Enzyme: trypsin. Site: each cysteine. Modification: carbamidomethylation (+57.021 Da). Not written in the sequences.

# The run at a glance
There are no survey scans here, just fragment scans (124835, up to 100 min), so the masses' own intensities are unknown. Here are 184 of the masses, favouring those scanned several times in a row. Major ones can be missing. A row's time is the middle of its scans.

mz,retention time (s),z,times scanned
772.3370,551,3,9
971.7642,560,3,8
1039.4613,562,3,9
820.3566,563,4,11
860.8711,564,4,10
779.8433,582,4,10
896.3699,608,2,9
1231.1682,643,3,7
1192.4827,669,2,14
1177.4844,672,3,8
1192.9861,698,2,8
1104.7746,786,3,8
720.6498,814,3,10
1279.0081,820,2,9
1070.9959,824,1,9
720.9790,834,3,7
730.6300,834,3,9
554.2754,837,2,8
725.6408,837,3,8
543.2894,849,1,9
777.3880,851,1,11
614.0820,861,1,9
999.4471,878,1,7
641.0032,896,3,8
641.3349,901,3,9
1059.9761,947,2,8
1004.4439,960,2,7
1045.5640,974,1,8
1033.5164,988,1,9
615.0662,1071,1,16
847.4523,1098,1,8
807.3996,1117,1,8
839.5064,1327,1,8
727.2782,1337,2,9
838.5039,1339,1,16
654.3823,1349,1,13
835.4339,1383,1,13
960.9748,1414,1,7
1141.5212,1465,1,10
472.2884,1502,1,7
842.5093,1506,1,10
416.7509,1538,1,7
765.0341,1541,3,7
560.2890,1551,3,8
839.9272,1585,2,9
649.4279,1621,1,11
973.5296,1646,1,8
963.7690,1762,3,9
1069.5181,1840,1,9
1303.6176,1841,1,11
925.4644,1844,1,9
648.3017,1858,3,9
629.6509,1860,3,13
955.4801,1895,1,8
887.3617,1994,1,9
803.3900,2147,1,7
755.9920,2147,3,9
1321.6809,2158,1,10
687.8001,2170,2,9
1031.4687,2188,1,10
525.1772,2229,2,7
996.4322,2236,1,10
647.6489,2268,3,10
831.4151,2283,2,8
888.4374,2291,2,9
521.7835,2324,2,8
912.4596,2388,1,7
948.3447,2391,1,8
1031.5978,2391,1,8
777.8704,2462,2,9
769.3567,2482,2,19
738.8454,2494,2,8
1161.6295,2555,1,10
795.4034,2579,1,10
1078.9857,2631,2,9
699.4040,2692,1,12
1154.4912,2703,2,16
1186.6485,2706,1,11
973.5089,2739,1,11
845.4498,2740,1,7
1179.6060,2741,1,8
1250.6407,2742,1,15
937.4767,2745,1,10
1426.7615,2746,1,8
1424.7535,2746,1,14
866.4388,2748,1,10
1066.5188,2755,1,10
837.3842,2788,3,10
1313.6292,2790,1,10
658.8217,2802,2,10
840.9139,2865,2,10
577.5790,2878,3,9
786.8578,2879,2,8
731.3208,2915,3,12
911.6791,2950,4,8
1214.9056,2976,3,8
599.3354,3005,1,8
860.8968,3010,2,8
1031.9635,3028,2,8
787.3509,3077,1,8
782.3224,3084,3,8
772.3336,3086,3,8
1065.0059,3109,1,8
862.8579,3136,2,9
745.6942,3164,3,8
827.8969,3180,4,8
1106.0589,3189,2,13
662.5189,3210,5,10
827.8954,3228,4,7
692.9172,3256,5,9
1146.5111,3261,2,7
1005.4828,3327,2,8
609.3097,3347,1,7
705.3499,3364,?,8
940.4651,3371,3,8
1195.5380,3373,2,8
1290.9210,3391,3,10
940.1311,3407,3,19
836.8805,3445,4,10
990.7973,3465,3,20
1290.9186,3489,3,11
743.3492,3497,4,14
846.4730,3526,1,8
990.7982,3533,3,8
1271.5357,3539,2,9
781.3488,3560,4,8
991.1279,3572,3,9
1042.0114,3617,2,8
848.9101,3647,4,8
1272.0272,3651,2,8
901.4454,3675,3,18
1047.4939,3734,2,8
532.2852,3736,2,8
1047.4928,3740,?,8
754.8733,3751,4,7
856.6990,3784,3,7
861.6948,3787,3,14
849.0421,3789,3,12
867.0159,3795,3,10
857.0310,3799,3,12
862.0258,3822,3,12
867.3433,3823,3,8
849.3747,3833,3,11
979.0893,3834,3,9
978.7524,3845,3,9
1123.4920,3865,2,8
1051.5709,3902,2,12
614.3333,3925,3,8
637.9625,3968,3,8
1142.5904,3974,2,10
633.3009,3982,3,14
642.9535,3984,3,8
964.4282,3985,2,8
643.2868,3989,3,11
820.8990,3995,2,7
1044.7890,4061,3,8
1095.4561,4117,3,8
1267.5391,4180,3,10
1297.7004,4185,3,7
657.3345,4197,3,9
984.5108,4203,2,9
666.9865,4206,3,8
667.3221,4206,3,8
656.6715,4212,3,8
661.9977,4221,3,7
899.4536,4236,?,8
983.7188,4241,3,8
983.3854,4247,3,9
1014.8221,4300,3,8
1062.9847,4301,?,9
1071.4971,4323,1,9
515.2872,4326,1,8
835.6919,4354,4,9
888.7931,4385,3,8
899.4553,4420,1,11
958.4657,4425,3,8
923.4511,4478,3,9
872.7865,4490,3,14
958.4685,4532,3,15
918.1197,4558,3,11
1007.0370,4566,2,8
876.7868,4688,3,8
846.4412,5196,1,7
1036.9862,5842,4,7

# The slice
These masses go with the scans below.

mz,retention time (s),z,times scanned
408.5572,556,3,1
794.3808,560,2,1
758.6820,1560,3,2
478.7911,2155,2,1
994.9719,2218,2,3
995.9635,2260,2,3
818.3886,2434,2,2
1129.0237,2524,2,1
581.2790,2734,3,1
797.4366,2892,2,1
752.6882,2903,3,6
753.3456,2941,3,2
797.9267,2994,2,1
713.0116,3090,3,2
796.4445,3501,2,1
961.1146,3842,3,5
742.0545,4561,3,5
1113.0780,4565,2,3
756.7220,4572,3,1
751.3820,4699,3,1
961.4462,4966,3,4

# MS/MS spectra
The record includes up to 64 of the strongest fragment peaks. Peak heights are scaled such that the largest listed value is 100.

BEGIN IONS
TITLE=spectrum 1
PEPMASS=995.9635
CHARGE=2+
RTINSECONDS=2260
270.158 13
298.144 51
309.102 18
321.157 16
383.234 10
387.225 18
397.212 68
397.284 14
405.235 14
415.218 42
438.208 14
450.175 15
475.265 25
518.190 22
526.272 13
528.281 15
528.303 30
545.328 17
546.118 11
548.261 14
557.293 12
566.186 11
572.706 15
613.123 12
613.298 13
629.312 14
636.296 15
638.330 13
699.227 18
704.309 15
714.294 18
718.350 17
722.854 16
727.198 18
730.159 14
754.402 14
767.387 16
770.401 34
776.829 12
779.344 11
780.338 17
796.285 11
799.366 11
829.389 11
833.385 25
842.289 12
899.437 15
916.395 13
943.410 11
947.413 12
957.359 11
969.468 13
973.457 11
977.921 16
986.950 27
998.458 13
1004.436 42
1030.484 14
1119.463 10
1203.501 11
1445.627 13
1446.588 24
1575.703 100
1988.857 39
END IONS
ID: DVTVLQNTDGNN(+0.98)NEAWAK via the M+1 peak - 90%
Annotated peaks: 475.265 y4; 718.350 y6; 833.385 y7; 947.413 y8; 1004.436 y9; 1119.463 y10; 1575.703 y14; 415.218 b4; 528.303 b5; 770.401 b7; 1203.501 y11-NH3; 779.344 y14-H2O++; 829.389 y15-NH3++; 298.144 b3-H2O; 397.212 b4-H2O; 387.225 a4; 986.950 prec-NH3++

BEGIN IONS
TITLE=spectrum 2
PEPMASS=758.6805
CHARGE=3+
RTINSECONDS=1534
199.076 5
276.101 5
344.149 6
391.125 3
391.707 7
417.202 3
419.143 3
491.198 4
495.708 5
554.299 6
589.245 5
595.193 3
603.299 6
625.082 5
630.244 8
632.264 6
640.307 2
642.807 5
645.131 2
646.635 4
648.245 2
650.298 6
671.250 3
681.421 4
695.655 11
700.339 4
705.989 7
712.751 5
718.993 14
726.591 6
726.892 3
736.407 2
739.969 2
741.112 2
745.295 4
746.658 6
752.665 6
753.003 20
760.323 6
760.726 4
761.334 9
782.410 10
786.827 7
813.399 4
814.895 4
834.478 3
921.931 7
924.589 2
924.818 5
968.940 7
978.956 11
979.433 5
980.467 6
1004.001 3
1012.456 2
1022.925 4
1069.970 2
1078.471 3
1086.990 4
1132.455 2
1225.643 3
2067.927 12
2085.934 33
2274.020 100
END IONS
ID: TSQN(+0.98)SELNN(+0.98)M(+15.99)QDLVEDYKK - 35%; else TSQ(+0.98)NSELNN(+0.98)M(+15.99)QDLVEDYKK - 20%
Positional isomers that this scan does not fully resolve.
Annotated peaks (top candidate): 642.807 y10++; 921.931 y15++; 979.433 y16++; 2085.934 y17; 1086.990 y18++; 648.245 b6; 761.334 b7; 2067.927 y17-H2O; 1078.471 y18-NH3++; 630.244 b6-H2O; 752.665 prec-H2O+++; 753.003 prec-NH3+++; 2274.020 prec; 344.149 int. VED

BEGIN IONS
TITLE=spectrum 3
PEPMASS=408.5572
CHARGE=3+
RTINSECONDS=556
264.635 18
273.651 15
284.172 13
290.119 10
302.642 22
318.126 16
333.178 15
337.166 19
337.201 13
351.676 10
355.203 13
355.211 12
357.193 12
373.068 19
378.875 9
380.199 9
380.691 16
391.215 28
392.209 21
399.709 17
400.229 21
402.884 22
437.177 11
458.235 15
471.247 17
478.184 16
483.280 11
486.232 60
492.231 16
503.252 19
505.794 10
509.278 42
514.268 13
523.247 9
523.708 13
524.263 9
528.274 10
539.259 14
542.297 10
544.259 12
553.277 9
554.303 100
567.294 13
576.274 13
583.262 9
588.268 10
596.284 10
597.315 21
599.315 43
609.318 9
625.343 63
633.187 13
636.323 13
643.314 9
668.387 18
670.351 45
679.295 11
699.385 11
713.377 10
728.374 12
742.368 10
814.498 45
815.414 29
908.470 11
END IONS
ID: RAEELAAQHAK - 98%
Annotated peaks: 355.211 y3; 554.303 y5; 625.343 y6; 357.193 b3; 486.232 b4; 599.315 b5; 670.351 b6; 337.201 y3-H2O; 458.235 a4; 402.884 prec-NH3+++

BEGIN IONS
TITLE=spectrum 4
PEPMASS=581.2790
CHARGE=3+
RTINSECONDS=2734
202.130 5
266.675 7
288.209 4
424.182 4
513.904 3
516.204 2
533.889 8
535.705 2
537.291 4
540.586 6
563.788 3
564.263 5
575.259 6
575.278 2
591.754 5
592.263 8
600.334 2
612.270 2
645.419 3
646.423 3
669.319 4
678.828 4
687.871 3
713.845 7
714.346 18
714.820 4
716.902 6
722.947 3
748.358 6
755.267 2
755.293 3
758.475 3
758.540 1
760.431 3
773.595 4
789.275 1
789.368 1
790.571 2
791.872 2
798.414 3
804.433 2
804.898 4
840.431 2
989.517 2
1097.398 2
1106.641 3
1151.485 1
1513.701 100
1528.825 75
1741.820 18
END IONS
ID: DLSANDHNDDIMLIR - 90%
Annotated peaks: 645.419 y5; 760.431 y6; 989.517 y8; 563.788 y9++; 713.845 y12++; 1513.701 y13; 1097.398 b10; 669.319 y11-H2O++; 748.358 y13-H2O++; 804.898 y14-H2O++; 575.278 prec-H2O+++; 1741.820 prec

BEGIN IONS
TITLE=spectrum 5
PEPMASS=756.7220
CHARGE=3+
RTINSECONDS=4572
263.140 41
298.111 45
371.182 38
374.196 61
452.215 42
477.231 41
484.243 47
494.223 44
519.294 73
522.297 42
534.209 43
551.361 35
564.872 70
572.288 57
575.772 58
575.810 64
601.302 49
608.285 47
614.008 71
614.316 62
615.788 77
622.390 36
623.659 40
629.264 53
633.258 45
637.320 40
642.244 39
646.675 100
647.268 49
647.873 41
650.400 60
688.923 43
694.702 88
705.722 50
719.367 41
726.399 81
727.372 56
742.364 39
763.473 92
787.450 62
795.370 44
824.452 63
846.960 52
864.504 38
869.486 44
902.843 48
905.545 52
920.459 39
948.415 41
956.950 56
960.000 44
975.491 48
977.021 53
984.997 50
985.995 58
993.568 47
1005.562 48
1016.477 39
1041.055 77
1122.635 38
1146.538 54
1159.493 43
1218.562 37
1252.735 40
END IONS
ID: ADLEM(+15.99)QIESLT(+27.99)EELAYLKK - 20%; else ADLEM(+15.99)QIES(+27.99)LTEELAYLKK - 15%
Positional isomers that this scan does not fully resolve.
Annotated peaks (top candidate): 551.361 y4; 622.390 y5; 864.504 y7; 993.568 y8; 726.399 y12++; 846.960 y14++; 920.459 y15++; 984.997 y16++; 1146.538 b10

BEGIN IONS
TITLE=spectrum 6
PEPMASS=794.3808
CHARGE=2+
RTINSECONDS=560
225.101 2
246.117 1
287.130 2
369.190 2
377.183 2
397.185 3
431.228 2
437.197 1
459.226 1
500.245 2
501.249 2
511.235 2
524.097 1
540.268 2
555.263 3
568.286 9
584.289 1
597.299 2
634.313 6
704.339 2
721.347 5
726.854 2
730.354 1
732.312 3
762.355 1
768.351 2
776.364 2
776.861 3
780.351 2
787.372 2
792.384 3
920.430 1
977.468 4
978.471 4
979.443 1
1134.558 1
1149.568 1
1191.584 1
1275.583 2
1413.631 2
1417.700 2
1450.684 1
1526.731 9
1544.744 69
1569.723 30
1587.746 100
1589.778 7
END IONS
ID: HSATGR(+0.98)GQASSAVSDR - 35%
Annotated peaks: 377.183 y3; 634.313 y6; 721.347 y7; 792.384 y8; 920.430 y9; 977.468 y10; 1134.558 y11; 1191.584 y12; 1450.684 y15; 225.101 b2; 397.185 b4; 1413.631 b15; 459.226 y4-NH3; 1275.583 y13-NH3; 369.190 a4; 1587.746 prec; 978.471 y10 isotope

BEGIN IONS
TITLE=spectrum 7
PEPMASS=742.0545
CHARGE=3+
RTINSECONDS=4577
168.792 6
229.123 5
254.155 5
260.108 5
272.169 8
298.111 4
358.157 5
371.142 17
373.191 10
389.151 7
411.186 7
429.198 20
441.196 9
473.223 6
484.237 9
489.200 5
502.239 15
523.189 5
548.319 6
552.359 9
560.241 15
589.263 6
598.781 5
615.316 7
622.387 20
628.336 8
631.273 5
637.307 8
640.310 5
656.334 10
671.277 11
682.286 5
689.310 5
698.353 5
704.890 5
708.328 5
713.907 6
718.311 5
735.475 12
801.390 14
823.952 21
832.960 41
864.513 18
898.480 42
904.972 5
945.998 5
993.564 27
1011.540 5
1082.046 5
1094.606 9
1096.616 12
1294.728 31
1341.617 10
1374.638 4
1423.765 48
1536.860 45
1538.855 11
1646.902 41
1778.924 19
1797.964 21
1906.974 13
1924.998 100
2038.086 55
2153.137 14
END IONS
ID: ADLEMQIESLTEELAYLKK - 99%
Annotated peaks: 622.387 y5; 735.475 y6; 864.513 y7; 993.564 y8; 1094.606 y9; 1294.728 y11; 1423.765 y12; 1536.860 y13; 832.960 y14++; 898.480 y15++; 1924.998 y16; 2038.086 y17; 2153.137 y18; 429.198 b4; 560.241 b5; 801.390 b7; 1646.902 y14-H2O; 823.952 y14-H2O++; 1778.924 y15-NH3; 1906.974 y16-H2O; 411.186 b4-H2O; 671.277 b6-NH3; 260.108 int. MQ; 371.142 int. EMQ-H2O; 373.191 int. MQI; 389.151 int. EMQ; 473.223 int. LTEE; 489.200 int. DLEM

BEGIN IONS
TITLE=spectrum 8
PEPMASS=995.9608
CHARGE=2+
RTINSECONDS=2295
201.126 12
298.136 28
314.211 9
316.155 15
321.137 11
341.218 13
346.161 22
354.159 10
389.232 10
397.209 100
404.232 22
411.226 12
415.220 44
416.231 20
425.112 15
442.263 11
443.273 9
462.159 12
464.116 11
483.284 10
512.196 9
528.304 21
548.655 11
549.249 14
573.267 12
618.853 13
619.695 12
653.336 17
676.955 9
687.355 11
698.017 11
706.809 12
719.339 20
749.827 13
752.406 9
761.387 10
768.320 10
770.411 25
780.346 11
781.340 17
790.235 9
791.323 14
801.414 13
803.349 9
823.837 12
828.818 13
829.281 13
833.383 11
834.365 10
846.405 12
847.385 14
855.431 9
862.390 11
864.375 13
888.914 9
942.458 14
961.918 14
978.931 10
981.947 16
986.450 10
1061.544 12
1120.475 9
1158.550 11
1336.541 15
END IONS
ID: DVTVLQNTDGN(+0.98)NN(+0.98)EAWAK - 40%; else DVTVLQNTDGNN(+0.98)N(+0.98)EAWAK - 40%; else DVTVLQNTDGNNN(+0.98)EAWAK via the M+1 peak - 5%
Annotated peaks (top candidate): 404.232 y3; 719.339 y6; 833.383 y7; 1120.475 y10; 888.914 y16++; 316.155 b3; 415.220 b4; 528.304 b5; 770.411 b7; 1158.550 b11; 201.126 y2-NH3; 780.346 y14-NH3++; 298.136 b3-H2O; 397.209 b4-H2O; 752.406 b7-H2O; 314.211 int. TVL; 341.218 int. VLQ

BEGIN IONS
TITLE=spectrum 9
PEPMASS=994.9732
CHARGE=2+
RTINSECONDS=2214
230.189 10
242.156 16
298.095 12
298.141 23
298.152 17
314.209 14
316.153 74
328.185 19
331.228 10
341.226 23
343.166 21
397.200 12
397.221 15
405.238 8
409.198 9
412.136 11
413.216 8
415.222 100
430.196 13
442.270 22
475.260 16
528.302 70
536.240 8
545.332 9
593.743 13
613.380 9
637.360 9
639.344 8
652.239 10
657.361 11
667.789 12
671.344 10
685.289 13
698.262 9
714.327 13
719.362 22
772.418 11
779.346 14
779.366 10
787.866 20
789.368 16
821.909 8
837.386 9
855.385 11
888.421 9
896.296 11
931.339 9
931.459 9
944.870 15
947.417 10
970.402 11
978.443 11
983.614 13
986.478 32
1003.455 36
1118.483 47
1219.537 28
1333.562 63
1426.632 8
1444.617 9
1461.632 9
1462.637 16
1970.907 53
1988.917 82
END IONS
ID: DVTVLQNTDGNNNEAWAK - 90%
Annotated peaks: 475.260 y4; 1003.455 y9; 1118.483 y10; 1219.537 y11; 1333.562 y12; 1461.632 y13; 787.866 y14++; 837.386 y15++; 316.153 b3; 415.222 b4; 528.302 b5; 986.478 b9; 1444.617 y13-NH3; 779.346 y14-NH3++; 298.141 b3-H2O; 639.344 b6-NH3; 1988.917 prec; 314.209 int. TVL; 1462.637 y13 isotope

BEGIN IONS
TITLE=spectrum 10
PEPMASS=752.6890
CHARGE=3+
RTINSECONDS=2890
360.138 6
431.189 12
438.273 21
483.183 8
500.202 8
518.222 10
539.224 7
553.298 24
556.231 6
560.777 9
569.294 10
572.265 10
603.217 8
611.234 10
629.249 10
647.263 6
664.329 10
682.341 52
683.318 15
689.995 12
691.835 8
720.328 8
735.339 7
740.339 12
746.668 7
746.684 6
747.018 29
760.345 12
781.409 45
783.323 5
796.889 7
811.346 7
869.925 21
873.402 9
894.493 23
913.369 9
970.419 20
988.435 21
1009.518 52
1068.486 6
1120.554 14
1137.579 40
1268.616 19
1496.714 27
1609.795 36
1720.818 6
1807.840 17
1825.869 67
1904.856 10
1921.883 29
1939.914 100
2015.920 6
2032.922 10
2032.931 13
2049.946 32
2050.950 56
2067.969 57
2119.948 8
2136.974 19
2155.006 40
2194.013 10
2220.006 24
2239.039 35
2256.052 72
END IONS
ID: TSQNSELNNMQDLVEDYKK - 99%
Annotated peaks: 438.273 y3; 553.298 y4; 682.341 y5; 781.409 y6; 894.493 y7; 1009.518 y8; 1137.579 y9; 569.294 y9++; 1268.616 y10; 691.835 y11++; 1496.714 y12; 1609.795 y13; 869.925 y14++; 1825.869 y15; 1939.914 y16; 2067.969 y17; 689.995 y17+++; 2155.006 y18; 431.189 b4; 518.222 b5; 647.263 b6; 760.345 b7; 988.435 b9; 664.329 y5-H2O; 1120.554 y9-NH3; 560.777 y9-NH3++; 683.318 y11-NH3++; 740.339 y12-NH3++; 796.889 y13-NH3++; 1720.818 y14-H2O; 1807.840 y15-H2O; 1921.883 y16-H2O; 2049.946 y17-H2O; 2050.950 y17-NH3; 2136.974 y18-H2O; 629.249 b6-H2O; 970.419 b9-H2O; 746.684 prec-H2O+++; 747.018 prec-NH3+++; 2256.052 prec

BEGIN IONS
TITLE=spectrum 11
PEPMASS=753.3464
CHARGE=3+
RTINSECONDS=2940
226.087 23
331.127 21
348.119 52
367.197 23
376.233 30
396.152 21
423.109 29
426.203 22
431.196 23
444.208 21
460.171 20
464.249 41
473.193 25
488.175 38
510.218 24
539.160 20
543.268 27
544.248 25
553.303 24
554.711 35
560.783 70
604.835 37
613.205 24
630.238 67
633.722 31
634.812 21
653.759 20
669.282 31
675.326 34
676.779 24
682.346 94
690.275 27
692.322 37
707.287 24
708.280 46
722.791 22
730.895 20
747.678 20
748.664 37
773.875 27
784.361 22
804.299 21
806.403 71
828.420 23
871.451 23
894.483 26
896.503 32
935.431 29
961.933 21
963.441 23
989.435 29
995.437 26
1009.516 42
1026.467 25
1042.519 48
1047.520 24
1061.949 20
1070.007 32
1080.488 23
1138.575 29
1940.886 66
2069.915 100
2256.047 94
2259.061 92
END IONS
Relative to scan 10, the neutral mass is about 1.97 Da heavier. The peaks in common include scan 10's b4, y4, y5, y7 and y8. Shifted by that mass: that scan's y17 to 2069.915.
ID: TSQNSELN(+0.98)NMQ(+0.98)DLVEDYKK - 55%; else TSQNSELN(+0.98)N(+0.98)MQDLVEDYKK - 15%; else TSQNSELNN(+0.98)MQ(+0.98)DLVEDYKK - 10%; else TSQN(+0.98)SELNNMQ(+0.98)DLVEDYKK - 5%
Positional isomers that this scan does not fully resolve.
Annotated peaks (top candidate): 553.303 y4; 682.346 y5; 894.483 y7; 1009.516 y8; 1138.575 y9; 692.322 y11++; 806.403 y13++; 2069.915 y17; 431.196 b4; 989.435 b9; 560.783 y9-H2O++; 1026.467 y17-H2O++; 1070.007 y18-H2O++; 630.238 b6-NH3; 747.678 prec-NH3+++; 331.127 int. NSE

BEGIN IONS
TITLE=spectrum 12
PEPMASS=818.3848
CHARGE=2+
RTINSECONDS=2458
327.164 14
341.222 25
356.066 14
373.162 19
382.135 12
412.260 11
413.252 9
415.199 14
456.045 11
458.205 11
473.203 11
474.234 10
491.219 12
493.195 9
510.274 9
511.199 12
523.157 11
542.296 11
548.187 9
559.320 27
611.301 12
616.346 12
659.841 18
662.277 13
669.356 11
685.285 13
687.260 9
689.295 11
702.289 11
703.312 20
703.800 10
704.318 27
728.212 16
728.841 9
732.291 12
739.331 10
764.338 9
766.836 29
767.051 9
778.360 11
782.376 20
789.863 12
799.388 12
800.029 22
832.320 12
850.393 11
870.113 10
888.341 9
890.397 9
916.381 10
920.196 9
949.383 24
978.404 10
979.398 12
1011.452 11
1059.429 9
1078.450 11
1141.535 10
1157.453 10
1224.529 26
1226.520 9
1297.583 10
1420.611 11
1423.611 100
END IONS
ID: LVQAFQYTDEHGEV - 85%
Annotated peaks: 685.285 y6; 1224.529 y10; 1423.611 y12; 341.222 b3; 412.260 b4; 703.312 y12-H2O++; 703.800 y12-NH3++; 542.296 b5-NH3

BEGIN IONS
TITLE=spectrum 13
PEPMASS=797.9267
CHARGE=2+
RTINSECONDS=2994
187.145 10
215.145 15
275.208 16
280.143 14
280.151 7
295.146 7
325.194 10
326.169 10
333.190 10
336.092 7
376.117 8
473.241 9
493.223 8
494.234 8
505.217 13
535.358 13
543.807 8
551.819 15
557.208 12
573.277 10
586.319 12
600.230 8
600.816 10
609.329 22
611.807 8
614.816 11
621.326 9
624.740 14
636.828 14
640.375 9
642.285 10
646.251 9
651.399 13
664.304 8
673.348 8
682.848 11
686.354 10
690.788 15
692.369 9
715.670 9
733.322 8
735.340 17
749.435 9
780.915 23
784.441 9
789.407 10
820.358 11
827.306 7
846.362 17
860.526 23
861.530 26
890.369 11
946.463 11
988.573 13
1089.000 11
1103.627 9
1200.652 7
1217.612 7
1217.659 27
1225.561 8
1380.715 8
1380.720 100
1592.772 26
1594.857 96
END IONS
ID: TLYN(+0.98)NQPIDFLKK - 65%; else TLYNN(+0.98)QPIDFLKK - 35%
Positional isomers that this scan does not fully resolve.
Annotated peaks (top candidate): 275.208 y2; 535.358 y4; 860.526 y7; 988.573 y8; 551.819 y9++; 1217.659 y10; 609.329 y10++; 1380.715 y11; 493.223 b4; 735.340 b6; 600.816 y10-NH3++; 187.145 a2; 789.407 prec-NH3++; 1594.857 prec; 326.169 int. PID; 473.241 int. PIDF

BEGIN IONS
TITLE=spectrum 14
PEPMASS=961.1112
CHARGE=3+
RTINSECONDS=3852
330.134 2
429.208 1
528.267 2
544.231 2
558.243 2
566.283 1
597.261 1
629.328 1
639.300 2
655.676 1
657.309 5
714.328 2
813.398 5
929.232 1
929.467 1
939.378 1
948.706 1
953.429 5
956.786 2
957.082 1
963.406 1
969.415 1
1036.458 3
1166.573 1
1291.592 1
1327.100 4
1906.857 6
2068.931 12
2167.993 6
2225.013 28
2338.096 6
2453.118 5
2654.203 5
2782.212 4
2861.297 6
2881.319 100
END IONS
ID: VEAEDVGVYYCAN(+0.98)LQELPYTFGGGTK - 35%; else VEAEDVGVYYCANLQ(+0.98)ELPYTFGGGTK - 15%
Positional isomers that this scan does not fully resolve.
Annotated peaks (top candidate): 566.283 y6; 2338.096 y21; 2453.118 y22; 1291.592 y23++; 1327.100 y24++; 2782.212 y25; 544.231 b5; 2881.319 prec

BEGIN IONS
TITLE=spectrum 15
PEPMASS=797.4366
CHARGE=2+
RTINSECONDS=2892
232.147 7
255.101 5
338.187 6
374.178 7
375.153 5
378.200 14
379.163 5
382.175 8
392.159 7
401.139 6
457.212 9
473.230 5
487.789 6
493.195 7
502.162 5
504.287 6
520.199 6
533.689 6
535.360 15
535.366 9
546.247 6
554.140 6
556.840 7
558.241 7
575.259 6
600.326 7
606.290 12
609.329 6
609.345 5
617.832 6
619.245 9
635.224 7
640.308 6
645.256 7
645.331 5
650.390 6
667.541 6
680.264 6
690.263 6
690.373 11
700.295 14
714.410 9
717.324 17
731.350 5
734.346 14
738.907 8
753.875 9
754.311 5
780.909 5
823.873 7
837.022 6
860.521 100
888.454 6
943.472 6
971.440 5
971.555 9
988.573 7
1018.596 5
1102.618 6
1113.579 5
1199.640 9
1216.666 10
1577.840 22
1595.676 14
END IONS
ID: TLYNNQPIDFLKK - 99%
Annotated peaks: 535.360 y4; 650.390 y5; 860.521 y7; 988.573 y8; 1102.618 y9; 1216.666 y10; 690.373 y11++; 378.200 b3; 606.290 b5; 734.346 b6; 971.555 y8-NH3; 1199.640 y10-NH3; 600.326 y10-NH3++; 717.324 b6-NH3; 392.159 int. YNN

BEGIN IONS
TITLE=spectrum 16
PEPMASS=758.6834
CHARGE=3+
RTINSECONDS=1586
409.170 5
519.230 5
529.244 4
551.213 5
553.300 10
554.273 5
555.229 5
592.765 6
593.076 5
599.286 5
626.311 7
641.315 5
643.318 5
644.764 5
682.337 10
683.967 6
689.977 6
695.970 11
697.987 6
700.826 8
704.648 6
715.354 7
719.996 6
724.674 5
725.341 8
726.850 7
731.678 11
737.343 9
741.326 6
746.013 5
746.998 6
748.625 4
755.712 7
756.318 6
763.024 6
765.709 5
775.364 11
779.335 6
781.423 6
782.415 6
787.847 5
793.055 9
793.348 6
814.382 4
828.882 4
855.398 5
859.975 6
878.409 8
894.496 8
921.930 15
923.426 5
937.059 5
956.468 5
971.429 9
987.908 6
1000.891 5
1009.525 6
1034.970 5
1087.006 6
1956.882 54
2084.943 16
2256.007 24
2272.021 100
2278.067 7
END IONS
ID: TSQNSELNN(+0.98)M(+15.99)QDLVEDYKK via the M+1 peak - 80%
Annotated peaks: 553.300 y4; 682.337 y5; 781.423 y6; 894.496 y7; 1009.525 y8; 878.409 y14++; 921.930 y15++; 1956.882 y16; 2084.943 y17

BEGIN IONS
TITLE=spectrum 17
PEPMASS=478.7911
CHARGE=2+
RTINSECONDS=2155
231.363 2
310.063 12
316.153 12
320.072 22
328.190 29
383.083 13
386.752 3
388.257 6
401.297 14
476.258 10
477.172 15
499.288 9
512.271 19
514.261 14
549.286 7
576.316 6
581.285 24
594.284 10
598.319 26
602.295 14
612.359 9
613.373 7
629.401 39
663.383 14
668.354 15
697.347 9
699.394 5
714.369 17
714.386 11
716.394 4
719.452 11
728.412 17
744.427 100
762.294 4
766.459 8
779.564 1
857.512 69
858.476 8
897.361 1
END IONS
ID: VLDLQQIK - 75%
Annotated peaks: 388.257 y3; 629.401 y5; 744.427 y6; 857.512 y7; 328.190 b3; 499.288 y4-NH3

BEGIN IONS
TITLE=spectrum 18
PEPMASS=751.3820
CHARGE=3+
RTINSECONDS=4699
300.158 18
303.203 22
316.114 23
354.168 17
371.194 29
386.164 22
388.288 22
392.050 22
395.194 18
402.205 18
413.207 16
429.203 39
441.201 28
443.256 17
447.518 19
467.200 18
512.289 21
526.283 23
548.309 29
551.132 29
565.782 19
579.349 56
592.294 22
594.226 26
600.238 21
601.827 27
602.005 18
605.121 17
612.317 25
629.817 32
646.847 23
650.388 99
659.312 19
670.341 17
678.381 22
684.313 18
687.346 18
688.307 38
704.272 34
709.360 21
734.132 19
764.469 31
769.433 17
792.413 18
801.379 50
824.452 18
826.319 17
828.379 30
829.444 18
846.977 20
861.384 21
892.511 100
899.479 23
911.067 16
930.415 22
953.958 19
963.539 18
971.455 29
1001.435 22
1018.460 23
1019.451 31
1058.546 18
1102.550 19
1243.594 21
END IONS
Against scan 7, this peptide measures about 27.98 Da heavier. The peaks in common include scan 7's b4 and b7. Shifted by that mass: that scan's y7 to 892.511.
ID: ADLEMQIESLTEELAYLK(+27.99)K - 50%; else ADLEMQIESLTEELAYLKK(+27.99) - 40%
Positional isomers that this scan does not fully resolve.
Annotated peaks (top candidate): 303.203 y2; 579.349 y4; 650.388 y5; 892.511 y7; 300.158 b3; 429.203 b4; 688.307 b6; 801.379 b7; 930.415 b8; 371.194 int. QIE

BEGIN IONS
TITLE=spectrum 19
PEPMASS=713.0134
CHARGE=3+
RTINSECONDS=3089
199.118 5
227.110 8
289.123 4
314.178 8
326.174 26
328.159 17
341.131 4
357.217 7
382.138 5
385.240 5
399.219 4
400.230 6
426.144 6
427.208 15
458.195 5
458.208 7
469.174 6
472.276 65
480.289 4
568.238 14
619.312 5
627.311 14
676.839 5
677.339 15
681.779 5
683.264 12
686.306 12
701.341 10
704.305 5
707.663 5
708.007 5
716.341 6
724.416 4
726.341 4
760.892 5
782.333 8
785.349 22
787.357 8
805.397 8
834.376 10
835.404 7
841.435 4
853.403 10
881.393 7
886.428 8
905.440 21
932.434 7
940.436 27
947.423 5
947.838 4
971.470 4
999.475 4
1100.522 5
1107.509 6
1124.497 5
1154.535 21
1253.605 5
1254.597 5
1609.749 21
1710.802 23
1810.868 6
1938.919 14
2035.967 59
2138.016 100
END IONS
ID: no peptide assigned

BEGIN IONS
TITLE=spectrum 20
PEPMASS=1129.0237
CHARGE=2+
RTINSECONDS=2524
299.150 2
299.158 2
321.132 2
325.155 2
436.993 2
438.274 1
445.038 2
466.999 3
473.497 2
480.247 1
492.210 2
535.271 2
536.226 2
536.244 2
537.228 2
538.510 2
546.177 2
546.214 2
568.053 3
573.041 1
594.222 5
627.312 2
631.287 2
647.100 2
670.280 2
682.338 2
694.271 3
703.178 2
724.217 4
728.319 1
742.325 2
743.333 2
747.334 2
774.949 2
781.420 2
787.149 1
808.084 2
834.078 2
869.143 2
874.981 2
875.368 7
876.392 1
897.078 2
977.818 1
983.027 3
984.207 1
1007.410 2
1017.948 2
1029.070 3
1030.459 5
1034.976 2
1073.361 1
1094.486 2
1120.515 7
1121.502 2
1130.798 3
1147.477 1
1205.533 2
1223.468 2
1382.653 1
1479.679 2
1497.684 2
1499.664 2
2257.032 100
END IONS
Against scan 10, this peptide measures about 0.99 Da heavier. Recurring here: that scan's y3, y5 and y6. Moved by the same mass: that scan's y12 to 1497.684.
ID: TSQNSELN(+0.98)NMQDLVEDYKK - 80%
Annotated peaks: 438.274 y3; 682.338 y5; 781.420 y6; 1382.653 y11; 1497.684 y12; 1034.976 y17++; 875.368 b8; 1479.679 y12-H2O; 742.325 b7-H2O; 743.333 b7-NH3; 1120.515 prec-NH3++; 2257.032 prec

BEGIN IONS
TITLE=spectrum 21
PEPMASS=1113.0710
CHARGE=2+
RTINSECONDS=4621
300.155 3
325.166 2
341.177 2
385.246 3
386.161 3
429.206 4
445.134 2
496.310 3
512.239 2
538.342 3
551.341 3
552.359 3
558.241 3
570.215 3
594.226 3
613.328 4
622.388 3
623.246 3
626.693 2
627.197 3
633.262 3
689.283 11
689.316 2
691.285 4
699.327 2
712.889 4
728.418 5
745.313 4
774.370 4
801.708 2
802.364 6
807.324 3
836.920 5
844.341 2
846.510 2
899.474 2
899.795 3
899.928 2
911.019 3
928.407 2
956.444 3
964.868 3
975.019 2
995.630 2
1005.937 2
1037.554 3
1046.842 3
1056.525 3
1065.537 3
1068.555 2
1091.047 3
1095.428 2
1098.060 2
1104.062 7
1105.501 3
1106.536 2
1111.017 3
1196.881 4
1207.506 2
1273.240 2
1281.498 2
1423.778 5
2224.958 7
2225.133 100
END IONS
Relative to scan 7, this peptide measures about 0.99 Da heavier. Recurring here: that scan's b4, y5 and y12. Moved by the same mass: scan 7's b7 to 802.364.
ID: ADLEMQ(+0.98)IESLTEELAYLKK - 65%
Annotated peaks: 622.388 y5; 1423.778 y12; 300.155 b3; 429.206 b4; 689.283 b6; 802.364 b7; 846.510 y7-H2O; 1068.555 y18-H2O++; 774.370 a7; 1104.062 prec-H2O++; 2225.133 prec

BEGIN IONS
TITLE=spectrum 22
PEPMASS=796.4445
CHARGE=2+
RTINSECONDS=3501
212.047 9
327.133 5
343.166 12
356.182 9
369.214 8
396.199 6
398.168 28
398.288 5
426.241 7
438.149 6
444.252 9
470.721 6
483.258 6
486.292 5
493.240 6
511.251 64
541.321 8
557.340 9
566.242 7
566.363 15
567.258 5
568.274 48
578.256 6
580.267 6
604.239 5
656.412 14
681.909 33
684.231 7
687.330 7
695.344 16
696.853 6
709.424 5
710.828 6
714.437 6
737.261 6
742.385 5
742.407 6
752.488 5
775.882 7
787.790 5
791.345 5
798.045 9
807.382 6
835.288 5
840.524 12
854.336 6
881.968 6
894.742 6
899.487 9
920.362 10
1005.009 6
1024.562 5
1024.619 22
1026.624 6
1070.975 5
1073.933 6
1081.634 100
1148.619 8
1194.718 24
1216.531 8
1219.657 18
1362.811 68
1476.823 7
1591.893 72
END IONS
ID: GGDPALGPSALVLAPTR - 99%
Annotated peaks: 444.252 y4; 557.340 y5; 656.412 y6; 840.524 y8; 1024.619 y10; 1081.634 y11; 541.321 y11++; 1194.718 y12; 1362.811 y14; 681.909 y14++; 327.133 b4; 398.168 b5; 511.251 b6; 568.274 b7; 1148.619 b13; 1219.657 b14; 426.241 y4-H2O; 493.240 b6-H2O; 483.258 a6; 369.214 int. PSAL

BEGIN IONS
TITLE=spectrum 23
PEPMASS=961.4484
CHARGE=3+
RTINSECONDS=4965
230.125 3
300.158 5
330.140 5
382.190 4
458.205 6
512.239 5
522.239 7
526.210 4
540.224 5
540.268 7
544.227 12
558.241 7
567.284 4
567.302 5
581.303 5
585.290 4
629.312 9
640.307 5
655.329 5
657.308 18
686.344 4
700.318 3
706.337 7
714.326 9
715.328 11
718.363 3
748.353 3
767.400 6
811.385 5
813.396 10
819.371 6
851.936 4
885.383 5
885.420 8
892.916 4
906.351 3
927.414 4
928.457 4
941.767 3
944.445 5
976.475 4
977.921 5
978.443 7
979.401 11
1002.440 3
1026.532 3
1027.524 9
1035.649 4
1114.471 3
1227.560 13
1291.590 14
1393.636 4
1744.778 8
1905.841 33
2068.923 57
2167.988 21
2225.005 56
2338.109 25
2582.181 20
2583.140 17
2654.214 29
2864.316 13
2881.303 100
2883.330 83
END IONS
ID: not identified

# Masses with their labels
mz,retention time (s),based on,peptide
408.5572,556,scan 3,RAEELAAQHAK
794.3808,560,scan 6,HSATGR(+0.98)GQASSAVSDR (only a guess)
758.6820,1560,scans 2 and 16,TSQNSELNN(+0.98)M(+15.99)QDLVEDYKK via the M+1 peak (uncertain)
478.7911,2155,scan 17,VLDLQQIK (uncertain)
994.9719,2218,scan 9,DVTVLQNTDGNNNEAWAK
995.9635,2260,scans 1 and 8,DVTVLQNTDGNN(+0.98)NEAWAK via the M+1 peak
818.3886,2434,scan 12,LVQAFQYTDEHGEV
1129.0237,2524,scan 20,TSQNSELN(+0.98)NMQDLVEDYKK (uncertain)
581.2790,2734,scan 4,DLSANDHNDDIMLIR
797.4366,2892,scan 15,TLYNNQPIDFLKK
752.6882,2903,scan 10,TSQNSELNNMQDLVEDYKK
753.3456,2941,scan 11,TSQNSELN(+0.98)NMQ(+0.98)DLVEDYKK (site uncertain)
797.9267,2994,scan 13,TLYN(+0.98)NQPIDFLKK (site uncertain)
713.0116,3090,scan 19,not assigned
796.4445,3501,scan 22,GGDPALGPSALVLAPTR
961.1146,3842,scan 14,VEAEDVGVYYCAN(+0.98)LQELPYTFGGGTK (only a guess)
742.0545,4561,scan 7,ADLEMQIESLTEELAYLKK
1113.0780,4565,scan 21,ADLEMQ(+0.98)IESLTEELAYLKK (uncertain)
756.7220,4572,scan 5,ADLEM(+15.99)QIESLT(+27.99)EELAYLKK (only a guess)
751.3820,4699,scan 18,ADLEMQIESLTEELAYLK(+27.99)K (site uncertain)
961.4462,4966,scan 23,not assigned